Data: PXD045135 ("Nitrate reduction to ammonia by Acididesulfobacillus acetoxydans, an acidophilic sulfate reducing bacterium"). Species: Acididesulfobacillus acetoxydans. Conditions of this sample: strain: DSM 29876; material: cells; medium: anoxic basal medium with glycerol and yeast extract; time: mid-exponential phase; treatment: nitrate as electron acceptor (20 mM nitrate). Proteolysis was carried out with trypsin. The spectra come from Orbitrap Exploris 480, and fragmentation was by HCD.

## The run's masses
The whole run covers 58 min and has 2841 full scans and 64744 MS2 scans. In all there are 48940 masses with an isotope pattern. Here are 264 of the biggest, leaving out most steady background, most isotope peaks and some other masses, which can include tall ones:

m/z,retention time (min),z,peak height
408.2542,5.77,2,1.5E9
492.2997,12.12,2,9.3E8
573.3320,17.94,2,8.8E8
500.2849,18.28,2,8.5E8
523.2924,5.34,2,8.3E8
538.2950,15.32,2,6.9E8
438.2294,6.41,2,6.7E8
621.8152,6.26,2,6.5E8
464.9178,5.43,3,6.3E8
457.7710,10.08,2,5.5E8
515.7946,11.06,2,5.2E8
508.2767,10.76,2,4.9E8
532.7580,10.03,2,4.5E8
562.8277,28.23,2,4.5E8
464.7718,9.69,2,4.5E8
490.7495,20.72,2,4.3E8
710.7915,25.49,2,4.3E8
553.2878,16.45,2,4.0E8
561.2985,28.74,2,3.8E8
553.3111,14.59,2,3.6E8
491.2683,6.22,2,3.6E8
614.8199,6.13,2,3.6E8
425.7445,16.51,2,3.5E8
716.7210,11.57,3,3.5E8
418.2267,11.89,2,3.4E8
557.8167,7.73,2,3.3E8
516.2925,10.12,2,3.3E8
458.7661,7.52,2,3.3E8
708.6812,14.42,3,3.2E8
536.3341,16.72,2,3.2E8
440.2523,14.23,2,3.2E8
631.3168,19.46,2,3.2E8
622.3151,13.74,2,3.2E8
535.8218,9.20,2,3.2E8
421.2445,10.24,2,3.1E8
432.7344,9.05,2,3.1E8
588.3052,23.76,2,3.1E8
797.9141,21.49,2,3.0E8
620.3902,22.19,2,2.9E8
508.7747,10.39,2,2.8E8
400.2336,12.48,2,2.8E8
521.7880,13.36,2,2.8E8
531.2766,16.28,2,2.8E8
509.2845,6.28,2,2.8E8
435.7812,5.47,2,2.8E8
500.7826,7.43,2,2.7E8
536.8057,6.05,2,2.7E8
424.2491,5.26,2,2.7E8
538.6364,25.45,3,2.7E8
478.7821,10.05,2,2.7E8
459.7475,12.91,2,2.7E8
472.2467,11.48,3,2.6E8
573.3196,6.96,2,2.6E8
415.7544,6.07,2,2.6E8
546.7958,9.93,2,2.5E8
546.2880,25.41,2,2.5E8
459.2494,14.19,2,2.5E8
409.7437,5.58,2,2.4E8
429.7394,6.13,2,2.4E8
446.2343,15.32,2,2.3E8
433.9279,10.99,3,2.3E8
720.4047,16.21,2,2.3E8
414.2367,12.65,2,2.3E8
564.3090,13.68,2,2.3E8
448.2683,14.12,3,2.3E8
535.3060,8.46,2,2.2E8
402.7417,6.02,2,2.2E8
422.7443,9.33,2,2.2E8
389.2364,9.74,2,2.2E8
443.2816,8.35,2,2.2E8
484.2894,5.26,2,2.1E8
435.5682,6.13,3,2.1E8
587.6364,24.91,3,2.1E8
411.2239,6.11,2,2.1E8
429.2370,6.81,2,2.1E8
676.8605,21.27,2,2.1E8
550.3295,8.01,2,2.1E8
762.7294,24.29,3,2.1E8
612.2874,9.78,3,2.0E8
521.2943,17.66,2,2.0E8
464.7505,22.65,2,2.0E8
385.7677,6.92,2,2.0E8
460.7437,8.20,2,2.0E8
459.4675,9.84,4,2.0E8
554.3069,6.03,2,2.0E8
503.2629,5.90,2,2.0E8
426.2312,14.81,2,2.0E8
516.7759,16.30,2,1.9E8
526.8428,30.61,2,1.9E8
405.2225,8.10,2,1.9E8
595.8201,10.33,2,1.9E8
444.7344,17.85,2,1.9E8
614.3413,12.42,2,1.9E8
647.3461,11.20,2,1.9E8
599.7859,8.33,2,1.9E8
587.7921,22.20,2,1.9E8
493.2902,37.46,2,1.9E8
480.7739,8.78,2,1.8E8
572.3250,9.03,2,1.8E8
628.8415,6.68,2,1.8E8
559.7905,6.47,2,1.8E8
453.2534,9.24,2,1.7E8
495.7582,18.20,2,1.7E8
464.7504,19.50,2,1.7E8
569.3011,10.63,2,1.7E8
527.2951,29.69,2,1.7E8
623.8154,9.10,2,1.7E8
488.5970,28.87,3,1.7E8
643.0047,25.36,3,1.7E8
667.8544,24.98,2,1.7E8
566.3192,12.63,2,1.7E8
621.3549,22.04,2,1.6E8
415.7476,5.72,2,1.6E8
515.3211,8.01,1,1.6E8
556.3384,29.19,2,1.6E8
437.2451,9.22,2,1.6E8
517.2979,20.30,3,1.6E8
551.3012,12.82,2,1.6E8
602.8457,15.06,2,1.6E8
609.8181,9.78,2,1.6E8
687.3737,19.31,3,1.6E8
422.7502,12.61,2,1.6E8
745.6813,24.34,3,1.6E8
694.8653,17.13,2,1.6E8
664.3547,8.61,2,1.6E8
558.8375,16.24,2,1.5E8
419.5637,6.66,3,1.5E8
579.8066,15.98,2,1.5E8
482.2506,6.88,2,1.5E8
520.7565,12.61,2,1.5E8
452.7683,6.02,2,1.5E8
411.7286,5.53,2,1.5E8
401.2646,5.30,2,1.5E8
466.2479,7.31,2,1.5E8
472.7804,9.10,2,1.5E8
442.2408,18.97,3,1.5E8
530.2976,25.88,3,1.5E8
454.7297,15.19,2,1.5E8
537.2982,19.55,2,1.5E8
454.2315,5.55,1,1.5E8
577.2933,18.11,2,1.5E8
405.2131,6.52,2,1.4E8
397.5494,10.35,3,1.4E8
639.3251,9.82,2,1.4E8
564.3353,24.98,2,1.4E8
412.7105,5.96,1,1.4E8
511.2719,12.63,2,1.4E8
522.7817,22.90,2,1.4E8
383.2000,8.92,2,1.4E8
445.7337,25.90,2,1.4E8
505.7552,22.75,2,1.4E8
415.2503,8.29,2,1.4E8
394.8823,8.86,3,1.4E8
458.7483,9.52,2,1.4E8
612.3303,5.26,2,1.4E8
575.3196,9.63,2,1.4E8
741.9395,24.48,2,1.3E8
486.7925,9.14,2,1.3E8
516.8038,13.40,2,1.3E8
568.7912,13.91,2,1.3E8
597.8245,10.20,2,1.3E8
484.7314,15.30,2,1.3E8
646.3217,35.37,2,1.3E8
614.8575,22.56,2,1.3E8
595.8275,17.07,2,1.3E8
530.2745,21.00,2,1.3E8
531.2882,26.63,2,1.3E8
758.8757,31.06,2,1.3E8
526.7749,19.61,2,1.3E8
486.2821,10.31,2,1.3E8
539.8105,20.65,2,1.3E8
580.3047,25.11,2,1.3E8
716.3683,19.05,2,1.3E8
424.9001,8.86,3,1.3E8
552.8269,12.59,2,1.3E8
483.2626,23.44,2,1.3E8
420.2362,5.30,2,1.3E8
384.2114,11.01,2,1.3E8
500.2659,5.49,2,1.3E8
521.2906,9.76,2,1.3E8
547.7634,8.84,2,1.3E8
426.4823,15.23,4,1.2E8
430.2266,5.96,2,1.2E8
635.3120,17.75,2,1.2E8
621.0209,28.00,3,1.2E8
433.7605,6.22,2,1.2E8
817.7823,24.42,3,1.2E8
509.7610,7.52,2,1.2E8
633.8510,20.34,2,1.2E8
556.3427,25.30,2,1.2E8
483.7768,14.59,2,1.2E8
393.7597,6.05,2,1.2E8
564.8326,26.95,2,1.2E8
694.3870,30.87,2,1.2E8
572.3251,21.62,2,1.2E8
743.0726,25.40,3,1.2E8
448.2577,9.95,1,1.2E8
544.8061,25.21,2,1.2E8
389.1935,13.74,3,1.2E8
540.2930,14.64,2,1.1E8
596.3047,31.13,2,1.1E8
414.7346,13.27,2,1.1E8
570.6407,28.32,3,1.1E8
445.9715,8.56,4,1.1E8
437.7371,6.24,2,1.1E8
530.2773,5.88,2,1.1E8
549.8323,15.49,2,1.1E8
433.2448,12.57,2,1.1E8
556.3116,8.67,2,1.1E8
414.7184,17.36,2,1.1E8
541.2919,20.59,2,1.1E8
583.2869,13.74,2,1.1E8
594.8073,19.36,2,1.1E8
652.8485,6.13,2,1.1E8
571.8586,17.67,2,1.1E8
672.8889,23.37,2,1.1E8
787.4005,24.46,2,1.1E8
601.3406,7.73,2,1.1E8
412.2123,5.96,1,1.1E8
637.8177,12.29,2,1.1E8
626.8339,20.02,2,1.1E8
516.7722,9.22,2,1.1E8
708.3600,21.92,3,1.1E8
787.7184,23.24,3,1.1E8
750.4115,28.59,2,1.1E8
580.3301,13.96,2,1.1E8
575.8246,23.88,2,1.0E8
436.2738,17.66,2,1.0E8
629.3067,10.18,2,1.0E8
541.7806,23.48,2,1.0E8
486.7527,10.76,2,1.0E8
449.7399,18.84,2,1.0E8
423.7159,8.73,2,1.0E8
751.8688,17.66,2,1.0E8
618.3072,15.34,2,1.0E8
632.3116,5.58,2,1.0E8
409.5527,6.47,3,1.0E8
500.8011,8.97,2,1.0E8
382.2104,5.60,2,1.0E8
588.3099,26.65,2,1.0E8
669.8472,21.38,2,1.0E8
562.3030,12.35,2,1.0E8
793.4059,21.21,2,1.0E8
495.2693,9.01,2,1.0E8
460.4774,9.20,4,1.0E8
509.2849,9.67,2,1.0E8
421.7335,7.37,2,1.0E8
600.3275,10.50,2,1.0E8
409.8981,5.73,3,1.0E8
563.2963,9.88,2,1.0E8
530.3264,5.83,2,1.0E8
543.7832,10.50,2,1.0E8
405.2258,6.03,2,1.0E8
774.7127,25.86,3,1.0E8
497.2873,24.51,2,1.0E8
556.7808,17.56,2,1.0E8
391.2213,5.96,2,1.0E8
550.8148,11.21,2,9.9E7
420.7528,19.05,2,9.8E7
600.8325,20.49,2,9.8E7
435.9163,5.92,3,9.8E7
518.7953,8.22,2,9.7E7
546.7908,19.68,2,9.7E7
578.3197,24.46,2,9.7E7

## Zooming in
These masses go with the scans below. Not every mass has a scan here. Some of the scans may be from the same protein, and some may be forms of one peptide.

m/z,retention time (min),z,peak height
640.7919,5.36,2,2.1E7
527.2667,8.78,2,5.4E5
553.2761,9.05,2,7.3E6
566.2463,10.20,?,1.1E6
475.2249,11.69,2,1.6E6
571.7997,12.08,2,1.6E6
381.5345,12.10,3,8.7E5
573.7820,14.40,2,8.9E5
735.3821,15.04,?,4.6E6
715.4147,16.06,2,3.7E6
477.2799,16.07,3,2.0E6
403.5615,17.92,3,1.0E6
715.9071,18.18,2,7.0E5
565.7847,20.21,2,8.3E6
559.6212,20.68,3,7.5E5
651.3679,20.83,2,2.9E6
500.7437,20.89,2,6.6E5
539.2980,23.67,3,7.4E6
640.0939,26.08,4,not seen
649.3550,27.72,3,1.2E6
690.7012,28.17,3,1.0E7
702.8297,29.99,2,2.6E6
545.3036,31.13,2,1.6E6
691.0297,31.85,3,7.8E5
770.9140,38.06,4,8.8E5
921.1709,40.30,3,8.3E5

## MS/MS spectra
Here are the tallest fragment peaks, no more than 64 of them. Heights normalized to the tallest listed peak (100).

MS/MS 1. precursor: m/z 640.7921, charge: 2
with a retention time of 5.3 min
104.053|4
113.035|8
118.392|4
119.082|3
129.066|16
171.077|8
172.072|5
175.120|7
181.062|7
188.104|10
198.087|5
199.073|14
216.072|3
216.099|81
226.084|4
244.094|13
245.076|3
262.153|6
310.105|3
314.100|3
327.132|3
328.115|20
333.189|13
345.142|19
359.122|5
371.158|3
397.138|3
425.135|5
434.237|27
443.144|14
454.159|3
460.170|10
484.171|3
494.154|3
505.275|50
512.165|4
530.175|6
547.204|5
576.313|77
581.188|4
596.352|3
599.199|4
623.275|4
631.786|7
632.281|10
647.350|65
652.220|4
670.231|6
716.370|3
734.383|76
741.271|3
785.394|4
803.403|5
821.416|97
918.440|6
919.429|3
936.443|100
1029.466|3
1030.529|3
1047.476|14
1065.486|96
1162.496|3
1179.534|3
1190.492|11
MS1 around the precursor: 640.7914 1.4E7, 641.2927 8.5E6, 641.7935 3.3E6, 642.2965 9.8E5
Top hit: TNEDSSAAATASR
Est. probability: 0.99
Other candidates: nothing close
Ion assignments:
ion	m/z
y1	175.12
a2	188.10
b2-H2O	198.09
b2-NH3	199.07
b2	216.10
internal NE-H2O	226.08
internal NE	244.09
internal ED	245.08
y2	262.15
b3-H2O	327.13
b3-NH3	328.12
y3	333.19
b3	345.14
internal NED	359.12
y4	434.24
b4-NH3	443.14
b4	460.17
y5	505.28
b5-NH3	530.18
b5	547.20
y6	576.31
precursor-H2O++	631.79
precursor-NH3++	632.28
y7	647.35
y8-H2O	716.37
y8	734.38
y9-H2O	803.40
y9	821.42
y10-H2O	918.44
y10	936.44
y11-H2O	1047.48
y11	1065.49
y12-NH3	1162.50
y12	1179.53

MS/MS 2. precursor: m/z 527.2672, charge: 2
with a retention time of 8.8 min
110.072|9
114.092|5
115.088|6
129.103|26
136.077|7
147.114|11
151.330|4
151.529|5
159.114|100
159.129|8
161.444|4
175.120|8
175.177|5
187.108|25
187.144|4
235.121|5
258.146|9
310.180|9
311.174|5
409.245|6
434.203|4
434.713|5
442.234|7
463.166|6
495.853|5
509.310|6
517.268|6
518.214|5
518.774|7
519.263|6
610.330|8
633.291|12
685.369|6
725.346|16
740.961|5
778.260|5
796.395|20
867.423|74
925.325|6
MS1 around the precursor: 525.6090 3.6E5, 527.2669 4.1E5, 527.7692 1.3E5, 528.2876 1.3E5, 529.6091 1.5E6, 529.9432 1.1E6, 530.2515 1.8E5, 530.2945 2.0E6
Top hit: SVAADNSVYK
Est. probability: 0.99
Other candidates: nothing close
Ion assignments:
ion	m/z
y1-H2O	129.10
imm Y	136.08
y1	147.11
a2	159.11
b2	187.11
b3	258.15
y2	310.18
b4-H2O	311.17
y3	409.25
y5	610.33
y6	725.35
y7	796.40
y8	867.42

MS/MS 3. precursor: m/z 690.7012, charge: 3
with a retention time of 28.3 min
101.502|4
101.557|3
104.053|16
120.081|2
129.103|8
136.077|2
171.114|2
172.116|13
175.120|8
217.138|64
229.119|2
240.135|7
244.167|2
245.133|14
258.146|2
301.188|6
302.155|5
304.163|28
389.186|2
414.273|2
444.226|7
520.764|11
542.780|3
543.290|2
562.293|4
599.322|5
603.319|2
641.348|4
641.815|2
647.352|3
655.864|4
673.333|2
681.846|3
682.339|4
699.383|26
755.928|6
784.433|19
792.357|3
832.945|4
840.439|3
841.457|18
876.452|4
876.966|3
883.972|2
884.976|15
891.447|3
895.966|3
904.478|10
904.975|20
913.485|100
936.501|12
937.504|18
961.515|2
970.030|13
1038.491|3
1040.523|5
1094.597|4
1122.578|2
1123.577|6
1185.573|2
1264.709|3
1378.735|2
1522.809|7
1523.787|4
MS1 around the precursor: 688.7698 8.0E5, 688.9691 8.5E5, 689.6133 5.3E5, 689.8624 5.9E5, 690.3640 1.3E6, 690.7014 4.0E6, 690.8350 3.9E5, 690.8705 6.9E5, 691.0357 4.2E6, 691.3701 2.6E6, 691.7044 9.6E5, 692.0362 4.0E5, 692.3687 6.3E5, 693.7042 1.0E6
Top hit: MLGSNGISLLHTITGRDER
Est. probability: 0.99
Other candidates: nothing close
Ion assignments:
ion	m/z
imm M	104.05
internal LG	171.11
y1	175.12
a2	217.14
internal LGS-H2O	240.14
b2	245.13
internal LGS	258.15
b3	302.16
y2	304.16
b4	389.19
y9++	542.78
y10++	599.32
y11-NH3++	647.35
y11++	655.86
b7	673.33
y12++	699.38
y13++	755.93
y14++	784.43
y15-NH3++	832.95
y15++	841.46
y16-NH3++	876.45
b17++	883.97
y16++	884.98
y17-H2O++	904.48
y17-NH3++	904.98
y17++	913.49
y18-NH3++	961.52
y18++	970.03

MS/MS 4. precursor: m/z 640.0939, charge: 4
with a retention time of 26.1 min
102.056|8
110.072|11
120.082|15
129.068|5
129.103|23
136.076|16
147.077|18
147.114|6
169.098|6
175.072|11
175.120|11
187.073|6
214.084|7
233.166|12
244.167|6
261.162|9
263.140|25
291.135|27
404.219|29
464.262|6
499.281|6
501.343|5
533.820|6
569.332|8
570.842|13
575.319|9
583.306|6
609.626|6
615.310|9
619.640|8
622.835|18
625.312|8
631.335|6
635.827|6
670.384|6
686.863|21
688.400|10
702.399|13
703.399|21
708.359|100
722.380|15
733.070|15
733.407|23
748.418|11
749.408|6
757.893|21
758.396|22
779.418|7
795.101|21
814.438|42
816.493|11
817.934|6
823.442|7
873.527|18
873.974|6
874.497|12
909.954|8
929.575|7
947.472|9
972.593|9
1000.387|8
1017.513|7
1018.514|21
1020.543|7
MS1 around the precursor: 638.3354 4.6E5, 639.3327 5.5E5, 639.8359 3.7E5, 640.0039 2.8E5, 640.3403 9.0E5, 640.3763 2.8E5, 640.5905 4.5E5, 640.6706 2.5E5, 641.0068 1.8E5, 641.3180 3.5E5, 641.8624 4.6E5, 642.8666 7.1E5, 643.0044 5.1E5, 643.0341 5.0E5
Top hit: SSGEGMFRPLPGSNPAVGKIGELTR
Est. probability: 0.90
Other candidates: nothing close
Ion assignments:
ion	m/z
imm E	102.06
imm F	120.08
a2	147.08
b2	175.07
y1	175.12
b3-H2O	214.08
y15+++	499.28
y17+++	569.33
y11++	570.84
y5	575.32
precursor-NH3++++	635.83
y19+++	670.38
y6	688.40
y21+++	733.07
y21+++ iso1	733.41
y15++	748.42
y23+++	795.10
y7	816.49
y8	873.53
y9	972.59

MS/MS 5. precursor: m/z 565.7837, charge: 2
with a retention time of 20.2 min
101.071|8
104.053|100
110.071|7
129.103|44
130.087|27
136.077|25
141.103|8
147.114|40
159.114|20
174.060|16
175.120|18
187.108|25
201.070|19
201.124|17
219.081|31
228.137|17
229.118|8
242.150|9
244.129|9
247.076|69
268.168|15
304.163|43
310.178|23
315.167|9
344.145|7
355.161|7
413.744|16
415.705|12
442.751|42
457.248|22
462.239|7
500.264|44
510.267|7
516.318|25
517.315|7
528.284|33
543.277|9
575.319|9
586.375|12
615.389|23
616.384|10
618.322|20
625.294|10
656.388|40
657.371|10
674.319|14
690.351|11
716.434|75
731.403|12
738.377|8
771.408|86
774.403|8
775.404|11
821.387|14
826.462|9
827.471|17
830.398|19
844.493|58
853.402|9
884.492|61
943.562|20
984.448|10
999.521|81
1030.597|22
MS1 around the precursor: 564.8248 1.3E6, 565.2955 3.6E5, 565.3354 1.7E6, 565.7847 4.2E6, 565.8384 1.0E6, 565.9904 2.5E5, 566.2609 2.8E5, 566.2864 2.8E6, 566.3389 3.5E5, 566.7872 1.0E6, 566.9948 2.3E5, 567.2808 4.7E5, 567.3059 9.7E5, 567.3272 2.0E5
Top hit: MDIDKAFYK
Est. probability: 0.99
Other candidates: nothing close
Ion assignments:
ion	m/z
imm M	104.05
y1-H2O	129.10
y1-NH3	130.09
imm Y	136.08
y1	147.11
internal DI-CO	201.12
a2	219.08
internal DI	229.12
internal DK	244.13
b2	247.08
y2	310.18
internal DKA	315.17
internal DID	344.15
y7++	442.75
y3	457.25
internal DKAF	462.24
y8++	500.26
y4	528.28
b6	674.32
y6	771.41
b7	821.39
y7	884.49
b8	984.45
y8	999.52
Probably mixed in: VSVQTVEVIR, 2+, precursor 565.33. Ions: y1 175.12, b2 187.11, y4 516.32, y5 615.39, y6 716.43, y7 844.49, y8 943.56, y9 1030.60

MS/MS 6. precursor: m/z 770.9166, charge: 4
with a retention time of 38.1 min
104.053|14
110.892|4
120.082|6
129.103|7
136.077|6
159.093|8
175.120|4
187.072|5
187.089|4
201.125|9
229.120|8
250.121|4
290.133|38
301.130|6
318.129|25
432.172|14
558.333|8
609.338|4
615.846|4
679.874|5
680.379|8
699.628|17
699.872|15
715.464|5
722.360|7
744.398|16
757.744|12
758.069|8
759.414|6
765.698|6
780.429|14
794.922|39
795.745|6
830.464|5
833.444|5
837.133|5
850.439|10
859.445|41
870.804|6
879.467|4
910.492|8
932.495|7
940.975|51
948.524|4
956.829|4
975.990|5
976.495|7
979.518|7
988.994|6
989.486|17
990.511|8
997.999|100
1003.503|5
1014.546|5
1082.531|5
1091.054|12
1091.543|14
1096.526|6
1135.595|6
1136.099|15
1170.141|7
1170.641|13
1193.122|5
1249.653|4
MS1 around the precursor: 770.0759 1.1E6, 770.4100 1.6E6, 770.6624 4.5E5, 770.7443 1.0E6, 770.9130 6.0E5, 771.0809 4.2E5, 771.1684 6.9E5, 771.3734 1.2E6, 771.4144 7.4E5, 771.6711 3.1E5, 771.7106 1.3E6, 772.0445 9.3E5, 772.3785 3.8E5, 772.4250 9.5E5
Top hit: IDLETGLPLTAHTTNPVPFILVDERYR
Est. probability: 0.90
Other candidates: nothing close
Ion assignments:
ion	m/z
imm F	120.08
imm Y	136.08
y1	175.12
a2	201.13
b2	229.12
y20+++	780.43
y22+++	837.13
y15++	910.49
y7-H2O	932.50
y17++	1014.55
y20++	1170.14
y20++ iso1	1170.64

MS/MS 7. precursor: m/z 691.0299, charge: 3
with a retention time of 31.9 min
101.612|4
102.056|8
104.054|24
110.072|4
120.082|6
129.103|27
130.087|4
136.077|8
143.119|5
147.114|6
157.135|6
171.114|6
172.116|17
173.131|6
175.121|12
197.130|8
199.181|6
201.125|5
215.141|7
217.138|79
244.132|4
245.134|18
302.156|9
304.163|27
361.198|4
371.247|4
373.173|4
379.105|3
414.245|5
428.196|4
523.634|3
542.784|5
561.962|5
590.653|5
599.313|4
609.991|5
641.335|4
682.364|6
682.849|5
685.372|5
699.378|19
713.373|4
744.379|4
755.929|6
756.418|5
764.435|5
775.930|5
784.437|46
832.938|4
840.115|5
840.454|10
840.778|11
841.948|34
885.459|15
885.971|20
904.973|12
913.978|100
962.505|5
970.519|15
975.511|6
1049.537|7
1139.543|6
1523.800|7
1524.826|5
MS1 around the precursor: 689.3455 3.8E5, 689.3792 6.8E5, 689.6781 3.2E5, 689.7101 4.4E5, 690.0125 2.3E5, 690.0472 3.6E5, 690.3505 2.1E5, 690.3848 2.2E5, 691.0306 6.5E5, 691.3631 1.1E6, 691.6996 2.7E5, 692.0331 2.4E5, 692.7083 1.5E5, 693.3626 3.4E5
Against scan 3, this peptide measures about 0.99 Da heavier. The peaks in common include that scan's b2, b3, y1, y2, y9++, y12++, y13++ and y14++. Moved by the same mass, divided by the ion's charge: that scan's y15++ to 841.95, y16++ to 885.46, y17++ to 913.98, y18++ to 970.52.
Top hit: MLGSN(deam)GISLLHTITGRDER
Est. probability: 0.99
Other candidates: nothing close
Ion assignments:
ion	m/z
imm E	102.06
imm M	104.05
imm H	110.07
internal LG-CO	143.12
internal LG	171.11
internal IS-CO	173.13
y1	175.12
internal TI-H2O	197.13
internal IS	201.13
internal TI	215.14
a2	217.14
b2	245.13
b3	302.16
y2	304.16
internal LGSN(deam)	373.17
y9++	542.78
y12++	699.38
y13++	755.93
y14-NH3++	775.93
y14++	784.44
y15-H2O++	832.94
y15++	841.95
y16++	885.46
y17-H2O++	904.97
y17++	913.98
y18++	970.52

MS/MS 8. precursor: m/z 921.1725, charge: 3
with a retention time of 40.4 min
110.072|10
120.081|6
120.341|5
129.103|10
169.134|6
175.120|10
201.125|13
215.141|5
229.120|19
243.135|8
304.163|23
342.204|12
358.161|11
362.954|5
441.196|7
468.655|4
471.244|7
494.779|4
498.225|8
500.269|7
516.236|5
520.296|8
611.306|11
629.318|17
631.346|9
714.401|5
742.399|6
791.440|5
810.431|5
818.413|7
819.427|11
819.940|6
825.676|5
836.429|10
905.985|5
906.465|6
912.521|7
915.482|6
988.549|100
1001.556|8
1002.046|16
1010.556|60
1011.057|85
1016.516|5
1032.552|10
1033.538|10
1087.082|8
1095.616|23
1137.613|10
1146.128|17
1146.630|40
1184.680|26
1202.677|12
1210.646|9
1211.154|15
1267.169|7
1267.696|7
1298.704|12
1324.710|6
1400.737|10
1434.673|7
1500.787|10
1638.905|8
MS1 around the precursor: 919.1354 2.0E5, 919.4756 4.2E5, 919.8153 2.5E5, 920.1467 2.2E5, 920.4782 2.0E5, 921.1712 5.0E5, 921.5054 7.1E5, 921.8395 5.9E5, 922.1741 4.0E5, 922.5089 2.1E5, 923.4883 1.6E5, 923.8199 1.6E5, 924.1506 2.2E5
Compared with scan 6, this peptide measures about 319.14 Da lighter. Recurring here: that scan's b2 and y1. Shifted by that mass, divided by the ion's charge: scan 6's y20++ to 1010.56 (y18++ here).
Top hit: IDLETGLPLTAHTTNPVPFILVDER
Est. probability: 0.99
Other candidates: nothing close
Ion assignments:
ion	m/z
imm H	110.07
imm F	120.08
y1	175.12
a2	201.13
internal LT	215.14
b2	229.12
internal LE	243.14
y2	304.16
b3	342.20
internal DLE	358.16
b4	471.24
y8++	494.78
b6-H2O	611.31
b6	629.32
y5	631.35
b7	742.40
y14-H2O++	810.43
y14++	819.43
precursor-NH3+++	915.48
y8	988.55
y18-H2O++	1001.56
y18-NH3++	1002.05
y18++	1010.56
y18++ iso1	1011.06
y20-NH3++	1087.08
y20++	1095.62
y21-NH3++	1137.61
y21++	1146.13
y21++ iso1	1146.63
y10	1184.68
y22++	1210.65
y22++ iso1	1211.15
y23++	1267.17
y11	1298.70
y24++	1324.71
y13	1500.79

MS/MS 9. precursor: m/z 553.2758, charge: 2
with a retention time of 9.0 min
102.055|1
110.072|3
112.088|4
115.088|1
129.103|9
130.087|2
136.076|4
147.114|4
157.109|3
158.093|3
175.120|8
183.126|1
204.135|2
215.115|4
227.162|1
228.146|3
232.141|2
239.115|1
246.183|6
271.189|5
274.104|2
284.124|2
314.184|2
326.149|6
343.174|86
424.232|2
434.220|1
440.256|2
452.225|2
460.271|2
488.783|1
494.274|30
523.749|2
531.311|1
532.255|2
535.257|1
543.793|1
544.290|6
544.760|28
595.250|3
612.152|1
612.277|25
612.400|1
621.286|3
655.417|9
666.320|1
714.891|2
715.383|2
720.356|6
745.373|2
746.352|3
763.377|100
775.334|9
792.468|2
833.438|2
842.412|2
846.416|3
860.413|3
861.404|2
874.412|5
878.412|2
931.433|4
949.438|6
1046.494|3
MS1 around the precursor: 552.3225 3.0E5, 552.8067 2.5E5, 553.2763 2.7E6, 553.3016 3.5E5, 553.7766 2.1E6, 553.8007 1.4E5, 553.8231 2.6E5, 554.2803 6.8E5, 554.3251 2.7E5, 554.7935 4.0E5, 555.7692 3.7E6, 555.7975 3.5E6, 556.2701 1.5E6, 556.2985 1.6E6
Top hit: RADPGDYVGR
Est. probability: 0.99
Other candidates: nothing close
Ion assignments:
ion	m/z
imm R-NH3	112.09
imm Y	136.08
y1-H2O	157.11
y1-NH3	158.09
y1	175.12
y2-NH3	215.12
b2	228.15
y2	232.14
internal ADP	284.12
y3-NH3	314.18
b3-NH3	326.15
b3	343.17
y4	494.27
precursor-NH3++	544.76
b6-NH3	595.25
b6	612.28
y6	666.32
y7-H2O	745.37
y7-NH3	746.35
y7	763.38
b7	775.33
a8	846.42
b8	874.41
y8	878.41
b9	931.43
y9	949.44

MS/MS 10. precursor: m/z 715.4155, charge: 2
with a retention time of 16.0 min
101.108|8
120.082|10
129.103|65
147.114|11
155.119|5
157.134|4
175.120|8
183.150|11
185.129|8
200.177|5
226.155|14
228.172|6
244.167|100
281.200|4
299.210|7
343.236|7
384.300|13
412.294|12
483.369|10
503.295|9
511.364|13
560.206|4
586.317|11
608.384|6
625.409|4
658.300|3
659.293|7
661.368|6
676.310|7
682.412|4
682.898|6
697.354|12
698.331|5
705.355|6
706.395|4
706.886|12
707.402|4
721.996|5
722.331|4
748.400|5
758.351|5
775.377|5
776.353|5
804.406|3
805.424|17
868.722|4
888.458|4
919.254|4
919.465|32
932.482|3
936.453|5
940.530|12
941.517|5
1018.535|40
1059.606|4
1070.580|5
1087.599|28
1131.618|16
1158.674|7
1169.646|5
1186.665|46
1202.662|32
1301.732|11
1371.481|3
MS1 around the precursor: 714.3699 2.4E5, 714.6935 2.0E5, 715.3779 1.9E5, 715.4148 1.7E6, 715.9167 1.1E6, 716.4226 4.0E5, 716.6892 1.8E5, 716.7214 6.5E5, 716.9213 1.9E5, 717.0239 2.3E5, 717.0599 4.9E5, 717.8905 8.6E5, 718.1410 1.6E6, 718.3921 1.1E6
Top hit: KVAIVNGSGGGFVPK
Est. probability: 0.99
Other candidates: nothing close
Ion assignments:
ion	m/z
a1	101.11
imm F	120.08
y1-H2O	129.10
y1	147.11
internal AI-CO	157.13
internal AI	185.13
a2	200.18
y2-H2O	226.16
b2	228.17
y2	244.17
b3-H2O	281.20
b3	299.21
y3	343.24
a4	384.30
b4	412.29
a5	483.37
b5	511.36
b6-NH3	608.38
b6	625.41
y7	661.37
y8	748.40
y9	805.42
y10	919.47
b11	940.53
y11	1018.54
a12	1059.61
b12-NH3	1070.58
b12	1087.60
y12	1131.62
a13	1158.67
b13-NH3	1169.65
b13	1186.67
y13	1202.66
y14	1301.73

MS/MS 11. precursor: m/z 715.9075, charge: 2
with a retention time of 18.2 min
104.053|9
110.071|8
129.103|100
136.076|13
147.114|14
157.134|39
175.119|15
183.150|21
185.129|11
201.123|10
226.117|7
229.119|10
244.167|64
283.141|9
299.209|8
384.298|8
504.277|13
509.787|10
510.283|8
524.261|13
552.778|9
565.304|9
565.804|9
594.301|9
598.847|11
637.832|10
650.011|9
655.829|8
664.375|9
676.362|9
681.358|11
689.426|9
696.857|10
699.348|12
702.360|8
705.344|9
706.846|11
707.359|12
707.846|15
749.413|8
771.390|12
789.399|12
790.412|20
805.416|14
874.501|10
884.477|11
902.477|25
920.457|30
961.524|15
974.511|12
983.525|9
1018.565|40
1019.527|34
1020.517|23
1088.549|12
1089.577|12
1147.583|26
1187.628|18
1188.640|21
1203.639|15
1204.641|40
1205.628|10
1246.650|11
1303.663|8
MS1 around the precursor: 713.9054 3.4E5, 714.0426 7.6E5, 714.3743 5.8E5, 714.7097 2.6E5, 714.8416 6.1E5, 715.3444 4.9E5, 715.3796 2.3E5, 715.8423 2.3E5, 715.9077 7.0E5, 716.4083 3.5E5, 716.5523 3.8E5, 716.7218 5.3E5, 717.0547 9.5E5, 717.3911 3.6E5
Against scan 10, this peptide measures about 0.98 Da heavier. Shared peaks include that scan's b3, y1, y2 and y9. Shifted by that mass: scan 10's b13 to 1187.63, y10 to 920.46, y11 to 1019.53, y13 to 1203.64.
Top hit: KVAIVN(deam)GSGGGFVPK
Est. probability: 0.98
Other candidates: nothing close
Ion assignments:
ion	m/z
y1-H2O	129.10
y1	147.11
y2	244.17
b3	299.21
y9	805.42
b10	884.48
y10	920.46
y11	1019.53
b13	1187.63
b13 iso1	1188.64
y13	1203.64

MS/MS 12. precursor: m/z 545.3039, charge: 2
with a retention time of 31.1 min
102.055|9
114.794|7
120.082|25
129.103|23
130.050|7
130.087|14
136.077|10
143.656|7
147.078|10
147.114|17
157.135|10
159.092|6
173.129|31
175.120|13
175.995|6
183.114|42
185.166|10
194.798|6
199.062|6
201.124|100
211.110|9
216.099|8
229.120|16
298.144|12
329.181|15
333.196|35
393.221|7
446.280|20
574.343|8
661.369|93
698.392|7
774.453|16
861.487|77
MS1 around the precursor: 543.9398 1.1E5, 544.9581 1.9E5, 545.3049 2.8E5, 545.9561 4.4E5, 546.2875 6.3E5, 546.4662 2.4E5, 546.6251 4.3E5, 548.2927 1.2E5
Top hit: EVSLSQLWK
Est. probability: 0.99
Other candidates: nothing close
Ion assignments:
ion	m/z
a1	102.06
y1-H2O	129.10
y1-NH3	130.09
y1	147.11
imm W	159.09
a2	201.12
b2-H2O	211.11
internal SQ	216.10
b2	229.12
b3-H2O	298.14
internal LSQ	329.18
y2	333.20
y3	446.28
y4	574.34
y5	661.37
y6	774.45
y7	861.49

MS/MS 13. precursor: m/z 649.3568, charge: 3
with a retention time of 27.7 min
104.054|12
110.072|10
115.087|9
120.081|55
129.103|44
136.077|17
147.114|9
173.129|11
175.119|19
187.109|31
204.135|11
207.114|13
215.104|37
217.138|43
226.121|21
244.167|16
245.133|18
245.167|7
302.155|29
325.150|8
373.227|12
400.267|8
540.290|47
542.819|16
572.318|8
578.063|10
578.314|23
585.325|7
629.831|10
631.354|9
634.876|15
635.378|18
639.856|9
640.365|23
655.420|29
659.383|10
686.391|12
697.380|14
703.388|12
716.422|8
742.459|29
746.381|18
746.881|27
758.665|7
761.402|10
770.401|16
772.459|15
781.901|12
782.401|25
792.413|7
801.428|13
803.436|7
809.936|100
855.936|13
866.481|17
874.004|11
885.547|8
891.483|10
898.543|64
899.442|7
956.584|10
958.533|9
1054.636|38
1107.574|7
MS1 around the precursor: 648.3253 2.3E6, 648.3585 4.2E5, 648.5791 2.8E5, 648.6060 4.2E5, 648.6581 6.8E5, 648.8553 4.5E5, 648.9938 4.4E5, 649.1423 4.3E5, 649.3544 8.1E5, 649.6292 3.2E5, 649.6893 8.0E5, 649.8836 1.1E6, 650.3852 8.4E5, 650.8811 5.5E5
Top hit: DVLPQSAKDYLGRLENK
Est. probability: 0.90
Other candidates: nothing close
Ion assignments:
ion	m/z
y1-H2O	129.10
imm Y	136.08
y1	147.11
a2	187.11
b2	215.10
y14+++	540.29
y5	659.38
y12++	697.38
y13++	761.40
y14-NH3++	801.43
y14++	809.94
y15++	866.48
y9	1107.57
Probably mixed in: MLGVGVSPGIAIGK, 2+, precursor 649.88. Ions: y2 204.14, b2 245.13, b3 302.16, y7 655.42, y10 898.54, y12 1054.64

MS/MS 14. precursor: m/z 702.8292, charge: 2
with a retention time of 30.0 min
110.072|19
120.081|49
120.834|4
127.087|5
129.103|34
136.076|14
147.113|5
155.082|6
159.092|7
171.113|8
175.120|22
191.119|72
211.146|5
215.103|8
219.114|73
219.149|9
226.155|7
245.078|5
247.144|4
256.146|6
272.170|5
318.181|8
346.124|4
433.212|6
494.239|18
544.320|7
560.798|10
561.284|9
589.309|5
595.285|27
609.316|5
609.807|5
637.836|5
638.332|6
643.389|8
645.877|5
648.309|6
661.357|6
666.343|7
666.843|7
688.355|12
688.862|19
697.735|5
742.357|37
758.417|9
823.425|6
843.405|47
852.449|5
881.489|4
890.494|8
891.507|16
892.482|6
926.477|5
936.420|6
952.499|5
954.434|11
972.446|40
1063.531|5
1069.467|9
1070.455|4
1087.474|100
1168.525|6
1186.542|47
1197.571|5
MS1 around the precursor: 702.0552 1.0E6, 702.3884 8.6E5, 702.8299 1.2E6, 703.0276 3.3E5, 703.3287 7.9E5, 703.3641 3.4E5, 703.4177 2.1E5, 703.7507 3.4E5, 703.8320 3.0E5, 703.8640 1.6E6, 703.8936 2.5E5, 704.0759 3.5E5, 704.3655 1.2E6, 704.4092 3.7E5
Top hit: AFVDETFTGFDR
Est. probability: 0.99
Other candidates: nothing close
Ion assignments:
ion	m/z
imm F	120.08
y1	175.12
a2	191.12
internal VD	215.10
b2	219.11
internal FV-CO	219.15
internal DE	245.08
internal FV	247.14
b3	318.18
internal DET	346.12
b4	433.21
y4	494.24
y5	595.29
y6	742.36
y7	843.41
y8-H2O	954.43
y8	972.45
y9-H2O	1069.47
y9-NH3	1070.46
y9	1087.47
y10-H2O	1168.53
y10	1186.54
Probably mixed in: AFGWHVIEVDGHDVGALQR, 3+, precursor 702.69. Ions: y5 544.32, y6 643.39, y7 758.42, y9 952.50

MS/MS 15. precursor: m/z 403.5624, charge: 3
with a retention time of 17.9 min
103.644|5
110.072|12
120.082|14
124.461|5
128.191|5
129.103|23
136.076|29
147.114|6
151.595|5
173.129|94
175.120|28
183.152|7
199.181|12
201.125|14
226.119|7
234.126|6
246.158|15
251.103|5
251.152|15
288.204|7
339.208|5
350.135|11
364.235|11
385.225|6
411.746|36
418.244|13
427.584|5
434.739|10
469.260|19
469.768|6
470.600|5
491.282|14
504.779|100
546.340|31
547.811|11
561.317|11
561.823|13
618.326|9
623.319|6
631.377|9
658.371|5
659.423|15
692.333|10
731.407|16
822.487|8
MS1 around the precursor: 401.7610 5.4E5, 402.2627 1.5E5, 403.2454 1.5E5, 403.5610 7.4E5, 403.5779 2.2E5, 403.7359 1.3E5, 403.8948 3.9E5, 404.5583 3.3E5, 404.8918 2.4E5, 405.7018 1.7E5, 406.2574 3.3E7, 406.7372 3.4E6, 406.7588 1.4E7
Top hit: SLADYLKKDR
Est. probability: 0.99
Other candidates: nothing close
Ion assignments:
ion	m/z
imm Y	136.08
a2	173.13
y1	175.12
b2	201.13
internal ADY	350.14
y6++	411.75
y3	418.24
y7++	469.26
y8++	504.78
y4	546.34
y9++	561.32
y9++ iso1	561.82
y5	659.42
y6	822.49

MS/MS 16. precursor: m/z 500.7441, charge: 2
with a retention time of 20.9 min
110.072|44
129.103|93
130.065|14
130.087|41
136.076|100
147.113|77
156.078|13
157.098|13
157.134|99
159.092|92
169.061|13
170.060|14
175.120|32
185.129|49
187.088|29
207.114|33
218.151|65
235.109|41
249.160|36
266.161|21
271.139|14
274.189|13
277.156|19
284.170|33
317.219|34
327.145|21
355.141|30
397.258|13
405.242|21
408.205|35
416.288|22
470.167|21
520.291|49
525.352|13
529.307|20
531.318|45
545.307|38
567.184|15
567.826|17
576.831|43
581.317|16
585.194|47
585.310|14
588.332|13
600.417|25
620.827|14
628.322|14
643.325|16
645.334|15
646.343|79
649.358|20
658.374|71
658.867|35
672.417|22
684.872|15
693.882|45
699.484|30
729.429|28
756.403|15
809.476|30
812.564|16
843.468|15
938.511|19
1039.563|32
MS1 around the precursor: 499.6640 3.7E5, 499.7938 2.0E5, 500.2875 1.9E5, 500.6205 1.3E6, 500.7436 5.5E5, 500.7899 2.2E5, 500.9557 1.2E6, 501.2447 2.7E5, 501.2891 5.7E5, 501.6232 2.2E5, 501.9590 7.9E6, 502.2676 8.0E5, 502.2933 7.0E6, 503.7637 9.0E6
Top hit: (pyro)-EGWDDVVAK
Est. probability: 0.75
Other candidates: nothing close
Ion assignments:
ion	m/z
y1-H2O	129.10
y1-NH3	130.09
y1	147.11
imm W	159.09
b2	169.06
y2	218.15
y5++	266.16
y3	317.22
a3	327.15
b3	355.14
y7-NH3++	408.21
y4	416.29
b4	470.17
y5	531.32
b5-H2O	567.18
b5	585.19
y6	646.34

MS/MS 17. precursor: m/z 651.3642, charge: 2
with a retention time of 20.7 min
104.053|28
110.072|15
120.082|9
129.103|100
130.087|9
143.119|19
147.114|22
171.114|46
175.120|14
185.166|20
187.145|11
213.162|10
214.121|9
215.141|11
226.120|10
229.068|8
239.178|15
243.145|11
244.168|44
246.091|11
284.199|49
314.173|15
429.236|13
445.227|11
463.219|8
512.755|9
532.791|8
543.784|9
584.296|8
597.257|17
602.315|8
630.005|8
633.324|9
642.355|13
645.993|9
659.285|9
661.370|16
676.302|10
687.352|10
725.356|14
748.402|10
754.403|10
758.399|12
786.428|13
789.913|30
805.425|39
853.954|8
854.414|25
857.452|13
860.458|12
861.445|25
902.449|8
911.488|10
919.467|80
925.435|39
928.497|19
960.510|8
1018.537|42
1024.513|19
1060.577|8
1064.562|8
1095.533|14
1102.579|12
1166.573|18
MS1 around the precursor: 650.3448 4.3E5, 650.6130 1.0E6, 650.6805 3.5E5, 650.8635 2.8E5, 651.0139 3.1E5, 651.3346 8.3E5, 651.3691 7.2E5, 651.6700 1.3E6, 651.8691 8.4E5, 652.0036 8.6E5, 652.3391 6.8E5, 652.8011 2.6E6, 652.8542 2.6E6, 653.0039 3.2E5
Against scan 10, the neutral mass is about 128.10 Da lighter. Shared peaks include scan 10's y1, y2, y7, y8, y9, y10 and y11. Shifted by that mass: scan 10's b3 to 171.11 (b2 here), b4 to 284.20 (b3 here).
Top hit: VAIVNGSGGGFVPK
Est. probability: 0.99
Other candidates: nothing close
Ion assignments:
ion	m/z
imm F	120.08
y1-H2O	129.10
y1-NH3	130.09
a2	143.12
y1	147.11
b2	171.11
y2	244.17
b3	284.20
y7	661.37
y8	748.40
y9	805.43
y10-NH3	902.45
y10	919.47
y11	1018.54
Probably mixed in: MNKAELVAAVAEKTDM(ox)SK, 3+, precursor 651.34. Ions: b2 246.09, b4 445.23, y5 597.26, b6 687.35, y6 725.36, b7 786.43, y8 925.44, b9 928.50, y11 1166.57

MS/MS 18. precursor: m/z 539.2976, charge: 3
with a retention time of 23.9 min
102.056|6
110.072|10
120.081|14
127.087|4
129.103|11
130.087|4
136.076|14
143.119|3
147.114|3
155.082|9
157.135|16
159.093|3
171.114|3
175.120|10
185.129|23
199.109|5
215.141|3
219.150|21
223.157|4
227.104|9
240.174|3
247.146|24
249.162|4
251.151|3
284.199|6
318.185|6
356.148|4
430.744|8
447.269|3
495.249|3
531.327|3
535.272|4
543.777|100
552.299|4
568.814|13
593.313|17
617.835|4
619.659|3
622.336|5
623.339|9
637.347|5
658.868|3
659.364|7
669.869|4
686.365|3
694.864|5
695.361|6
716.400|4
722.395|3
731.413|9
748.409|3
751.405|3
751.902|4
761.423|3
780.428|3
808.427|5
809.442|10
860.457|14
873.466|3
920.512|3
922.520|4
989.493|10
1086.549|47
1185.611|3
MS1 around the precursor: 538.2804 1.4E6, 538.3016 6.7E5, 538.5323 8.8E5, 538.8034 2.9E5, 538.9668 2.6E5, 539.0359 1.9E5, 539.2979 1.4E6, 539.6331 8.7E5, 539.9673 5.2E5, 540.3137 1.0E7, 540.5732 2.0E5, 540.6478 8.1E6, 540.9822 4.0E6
Top hit: LAVFVPEEAEEKVR
Est. probability: 0.99
Other candidates: nothing close
Ion assignments:
ion	m/z
imm E	102.06
imm F	120.08
internal AV-CO	143.12
a2	157.14
internal AV	171.11
y1	175.12
b2	185.13
internal PE-CO	199.11
internal VF-CO	219.15
internal PE	227.10
internal VF	247.15
b3	284.20
internal AVF	318.19
internal PEE	356.15
y8++	495.25
y4	531.33
y9++	543.78
y10++	593.31
y6	731.41
y13++	751.90
y7	860.46
y8	989.49
y9	1086.55
y10	1185.61

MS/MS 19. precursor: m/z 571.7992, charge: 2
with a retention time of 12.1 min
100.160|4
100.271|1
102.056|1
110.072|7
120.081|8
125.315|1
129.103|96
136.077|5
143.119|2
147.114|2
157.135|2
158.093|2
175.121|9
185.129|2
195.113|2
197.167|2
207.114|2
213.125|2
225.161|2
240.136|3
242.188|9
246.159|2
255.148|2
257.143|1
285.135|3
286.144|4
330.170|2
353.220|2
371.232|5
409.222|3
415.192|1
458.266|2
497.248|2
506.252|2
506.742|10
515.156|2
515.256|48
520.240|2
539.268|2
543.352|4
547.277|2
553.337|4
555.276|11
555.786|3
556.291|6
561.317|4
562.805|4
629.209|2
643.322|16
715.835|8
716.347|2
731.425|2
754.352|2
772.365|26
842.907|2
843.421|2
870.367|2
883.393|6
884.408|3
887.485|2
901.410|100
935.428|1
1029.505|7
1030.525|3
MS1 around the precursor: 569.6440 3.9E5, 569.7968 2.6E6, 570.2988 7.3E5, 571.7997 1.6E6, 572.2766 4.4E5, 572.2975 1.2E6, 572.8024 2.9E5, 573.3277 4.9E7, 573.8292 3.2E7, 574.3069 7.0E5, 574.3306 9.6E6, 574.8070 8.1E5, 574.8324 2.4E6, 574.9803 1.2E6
Top hit: IKEESFYAR
Est. probability: 0.99
Other candidates: nothing close
Ion assignments:
ion	m/z
imm E	102.06
imm F	120.08
imm Y	136.08
y1-NH3	158.09
y1	175.12
b2-NH3	225.16
b2	242.19
y2	246.16
b3-H2O	353.22
b3	371.23
y3	409.22
y8-H2O++	506.25
y8-NH3++	506.74
y8++	515.26
y4-NH3	539.27
y4	556.29
y5	643.32
y6-H2O	754.35
y6	772.37
y7-H2O	883.39
y7	901.41
y8	1029.51

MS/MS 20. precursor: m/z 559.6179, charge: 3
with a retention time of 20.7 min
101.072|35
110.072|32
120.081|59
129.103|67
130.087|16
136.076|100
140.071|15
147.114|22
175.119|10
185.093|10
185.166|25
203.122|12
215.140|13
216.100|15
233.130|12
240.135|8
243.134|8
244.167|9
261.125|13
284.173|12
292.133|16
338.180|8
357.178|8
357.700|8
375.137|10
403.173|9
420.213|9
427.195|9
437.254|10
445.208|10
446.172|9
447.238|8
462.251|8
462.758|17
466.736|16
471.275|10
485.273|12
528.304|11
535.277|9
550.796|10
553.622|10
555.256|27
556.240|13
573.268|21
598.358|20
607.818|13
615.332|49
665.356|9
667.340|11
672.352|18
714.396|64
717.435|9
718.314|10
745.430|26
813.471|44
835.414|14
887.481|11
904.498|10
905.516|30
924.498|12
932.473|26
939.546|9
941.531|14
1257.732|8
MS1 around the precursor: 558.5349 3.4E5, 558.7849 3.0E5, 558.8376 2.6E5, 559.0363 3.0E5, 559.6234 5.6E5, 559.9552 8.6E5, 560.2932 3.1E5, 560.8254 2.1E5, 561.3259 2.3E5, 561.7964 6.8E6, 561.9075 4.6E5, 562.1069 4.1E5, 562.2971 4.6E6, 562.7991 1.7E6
Top hit: QTSQQYQVVSHLMK
Est. probability: 0.90
Other candidates: nothing close
Ion assignments:
ion	m/z
a1	101.07
imm H	110.07
y1-H2O	129.10
y1-NH3	130.09
imm Y	136.08
y1	147.11
internal SQ	216.10
y2-NH3	261.13
internal QY	292.13
y6++	357.70
b4-H2O	427.20
internal VSHL	437.25
b4	445.21
y8-NH3++	462.76
y8++	471.28
y4	528.30
precursor-H2O+++	553.62
b5-H2O	555.26
b5-NH3	556.24
b5	573.27
y10-H2O++	607.82
y5	615.33
y11-NH3++	672.35
y6	714.40
b6-H2O	718.31
y7	813.47
y8-NH3	924.50
y8	941.53

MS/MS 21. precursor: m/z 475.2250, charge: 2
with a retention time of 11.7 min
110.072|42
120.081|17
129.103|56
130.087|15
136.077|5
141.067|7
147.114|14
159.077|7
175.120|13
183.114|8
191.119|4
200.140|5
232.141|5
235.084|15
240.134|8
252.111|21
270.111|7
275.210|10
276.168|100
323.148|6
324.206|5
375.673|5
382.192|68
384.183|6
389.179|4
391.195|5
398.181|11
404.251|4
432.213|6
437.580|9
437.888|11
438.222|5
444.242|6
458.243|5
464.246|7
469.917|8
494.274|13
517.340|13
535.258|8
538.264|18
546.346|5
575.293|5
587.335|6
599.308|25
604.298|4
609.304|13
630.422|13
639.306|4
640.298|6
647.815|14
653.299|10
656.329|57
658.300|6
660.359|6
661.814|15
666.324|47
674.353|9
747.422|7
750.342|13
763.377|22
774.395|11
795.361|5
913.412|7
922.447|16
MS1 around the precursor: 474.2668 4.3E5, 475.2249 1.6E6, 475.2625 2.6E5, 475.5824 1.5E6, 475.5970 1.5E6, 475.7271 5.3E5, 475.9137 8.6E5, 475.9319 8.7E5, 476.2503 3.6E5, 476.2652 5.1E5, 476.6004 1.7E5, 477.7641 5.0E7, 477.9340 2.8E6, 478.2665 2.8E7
Relative to scan 9, the neutral mass is about 156.10 Da lighter. Recurring here: that scan's y1, y2, y4, y6 and y7.
Top hit: ADPGDYVGR
Est. probability: 0.99
Other candidates: nothing close
Ion assignments:
ion	m/z
imm Y	136.08
a2	159.08
y1	175.12
y2	232.14
internal DPG	270.11
y7++	382.19
y4	494.27
y5	609.30
y6	666.32
y7	763.38
Probably mixed in: NHAFTSHILEKK, 3+, precursor 475.60. Ions: y1 147.11, b2 252.11, y2 275.21, b3 323.15, y3 404.25, y4 517.34, y5 630.42, b6 658.30, b7 795.36

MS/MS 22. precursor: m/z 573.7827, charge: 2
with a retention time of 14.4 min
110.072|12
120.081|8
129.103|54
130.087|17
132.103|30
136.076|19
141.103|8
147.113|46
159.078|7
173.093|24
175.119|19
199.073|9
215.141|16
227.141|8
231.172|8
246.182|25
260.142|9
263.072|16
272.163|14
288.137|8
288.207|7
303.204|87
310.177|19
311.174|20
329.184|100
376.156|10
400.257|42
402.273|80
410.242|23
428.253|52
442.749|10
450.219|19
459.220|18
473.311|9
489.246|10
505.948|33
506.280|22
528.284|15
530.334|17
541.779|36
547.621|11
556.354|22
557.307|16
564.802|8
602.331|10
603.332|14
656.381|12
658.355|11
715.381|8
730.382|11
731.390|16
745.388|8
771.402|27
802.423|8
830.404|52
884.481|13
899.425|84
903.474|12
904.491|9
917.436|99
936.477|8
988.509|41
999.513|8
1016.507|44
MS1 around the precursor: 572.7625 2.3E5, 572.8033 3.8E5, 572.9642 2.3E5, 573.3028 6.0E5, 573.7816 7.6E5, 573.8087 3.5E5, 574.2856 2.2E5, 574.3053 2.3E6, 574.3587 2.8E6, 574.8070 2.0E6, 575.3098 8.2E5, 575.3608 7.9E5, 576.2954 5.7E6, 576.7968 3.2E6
Relative to scan 5, this peptide measures about 16.00 Da heavier. The peaks in common include that scan's y1, y2, y4, y6, y7, y7++ and y8. Moved by the same mass: that scan's b2 to 263.07.
Top hit: M(ox)DIDKAFYK
Est. probability: 0.90
Other candidates: nothing close
Ion assignments:
ion	m/z
imm F	120.08
y1-H2O	129.10
y1-NH3	130.09
imm Y	136.08
y1	147.11
b2-CH4SO	199.07
b2	263.07
y2	310.18
b3	376.16
y7++	442.75
y4	528.28
precursor-CH4SO++	541.78
y5	656.38
y6	771.40
y7	884.48
y8	999.51
Probably mixed in: IRTGETGDSVI, 2+, precursor 574.30. Ions: y1 132.10, y2 231.17, b5 557.31, b6 658.36, b8 830.40, b9 917.44, b10 1016.51

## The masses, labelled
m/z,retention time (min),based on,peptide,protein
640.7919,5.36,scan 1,TNEDSSAAATASR,gpmI
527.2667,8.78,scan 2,SVAADNSVYK,topB
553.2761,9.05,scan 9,RADPGDYVGR,trpC
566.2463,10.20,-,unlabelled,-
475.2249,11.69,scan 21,ADPGDYVGR,trpC
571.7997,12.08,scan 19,IKEESFYAR,topB
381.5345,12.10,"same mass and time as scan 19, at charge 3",IKEESFYAR,topB
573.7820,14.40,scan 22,M(ox)DIDKAFYK,Cyclopropane-fatty-acyl-phospholipid synthase (A0A8S0VX35)
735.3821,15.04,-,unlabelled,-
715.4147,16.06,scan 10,KVAIVNGSGGGFVPK,GTP cyclohydrolase 1 type 2 homolog (A0A8S0Y4T4)
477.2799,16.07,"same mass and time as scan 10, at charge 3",KVAIVNGSGGGFVPK,GTP cyclohydrolase 1 type 2 homolog (A0A8S0Y4T4)
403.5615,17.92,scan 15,SLADYLKKDR,GTP cyclohydrolase 1 type 2 homolog (A0A8S0Y4T4)
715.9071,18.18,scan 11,KVAIVN(deam)GSGGGFVPK,GTP cyclohydrolase 1 type 2 homolog (A0A8S0Y4T4)
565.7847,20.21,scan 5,MDIDKAFYK,Cyclopropane-fatty-acyl-phospholipid synthase (A0A8S0VX35)
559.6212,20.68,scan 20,QTSQQYQVVSHLMK,topB
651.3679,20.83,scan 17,VAIVNGSGGGFVPK,GTP cyclohydrolase 1 type 2 homolog (A0A8S0Y4T4)
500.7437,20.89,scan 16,(pyro)-EGWDDVVAK (uncertain),"Glycine zipper (A0A8S0WWR1), if the peptide is right"
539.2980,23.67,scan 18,LAVFVPEEAEEKVR,GTP cyclohydrolase 1 type 2 homolog (A0A8S0Y4T4)
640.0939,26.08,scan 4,SSGEGMFRPLPGSNPAVGKIGELTR,GTP cyclohydrolase 1 type 2 homolog (A0A8S0Y4T4)
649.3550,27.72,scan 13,DVLPQSAKDYLGRLENK,gpmI
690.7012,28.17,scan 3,MLGSNGISLLHTITGRDER,Cyclopropane-fatty-acyl-phospholipid synthase (A0A8S0VX35)
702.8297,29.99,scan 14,AFVDETFTGFDR,gpmI
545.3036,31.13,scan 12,EVSLSQLWK,trpC
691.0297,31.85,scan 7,MLGSN(deam)GISLLHTITGRDER,Cyclopropane-fatty-acyl-phospholipid synthase (A0A8S0VX35)
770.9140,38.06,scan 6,IDLETGLPLTAHTTNPVPFILVDERYR,gpmI
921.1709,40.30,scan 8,IDLETGLPLTAHTTNPVPFILVDER,gpmI

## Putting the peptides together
- Scans 1, 6, 8, 13 and 14: 5 peptides of 2,3-bisphosphoglycerate-independent phosphoglycerate mutase (gpmI, A0A8S0X310). These scans cover residues 2-14, 167-183, 284-295 and 463-489 of its 525 residues.
- Scans 2, 19 and 20: 3 peptides of DNA topoisomerase 3 (topB, A0A8S0VX17). These scans cover residues 79-92, 411-419 and 591-600 of its 690 residues.
- Scans 3, 5, 7 and 22: 2 peptides of Cyclopropane-fatty-acyl-phospholipid synthase (DEACI_1474, A0A8S0VX35). These scans cover residues 1-9 and 260-278 of its 391 residues.
- Scans 4, 10, 11, 15, 17 and 18: 5 peptides of GTP cyclohydrolase 1 type 2 homolog (DEACI_4038, A0A8S0Y4T4). These scans cover residues 138-151, 179-203, 302-316 and 360-369 of its 388 residues.
- Scans 9, 12 and 21: 3 peptides of Indole-3-glycerol phosphate synthase (trpC, A0A8S0WGQ3). These scans cover residues 23-31 and 246-255 of its 268 residues.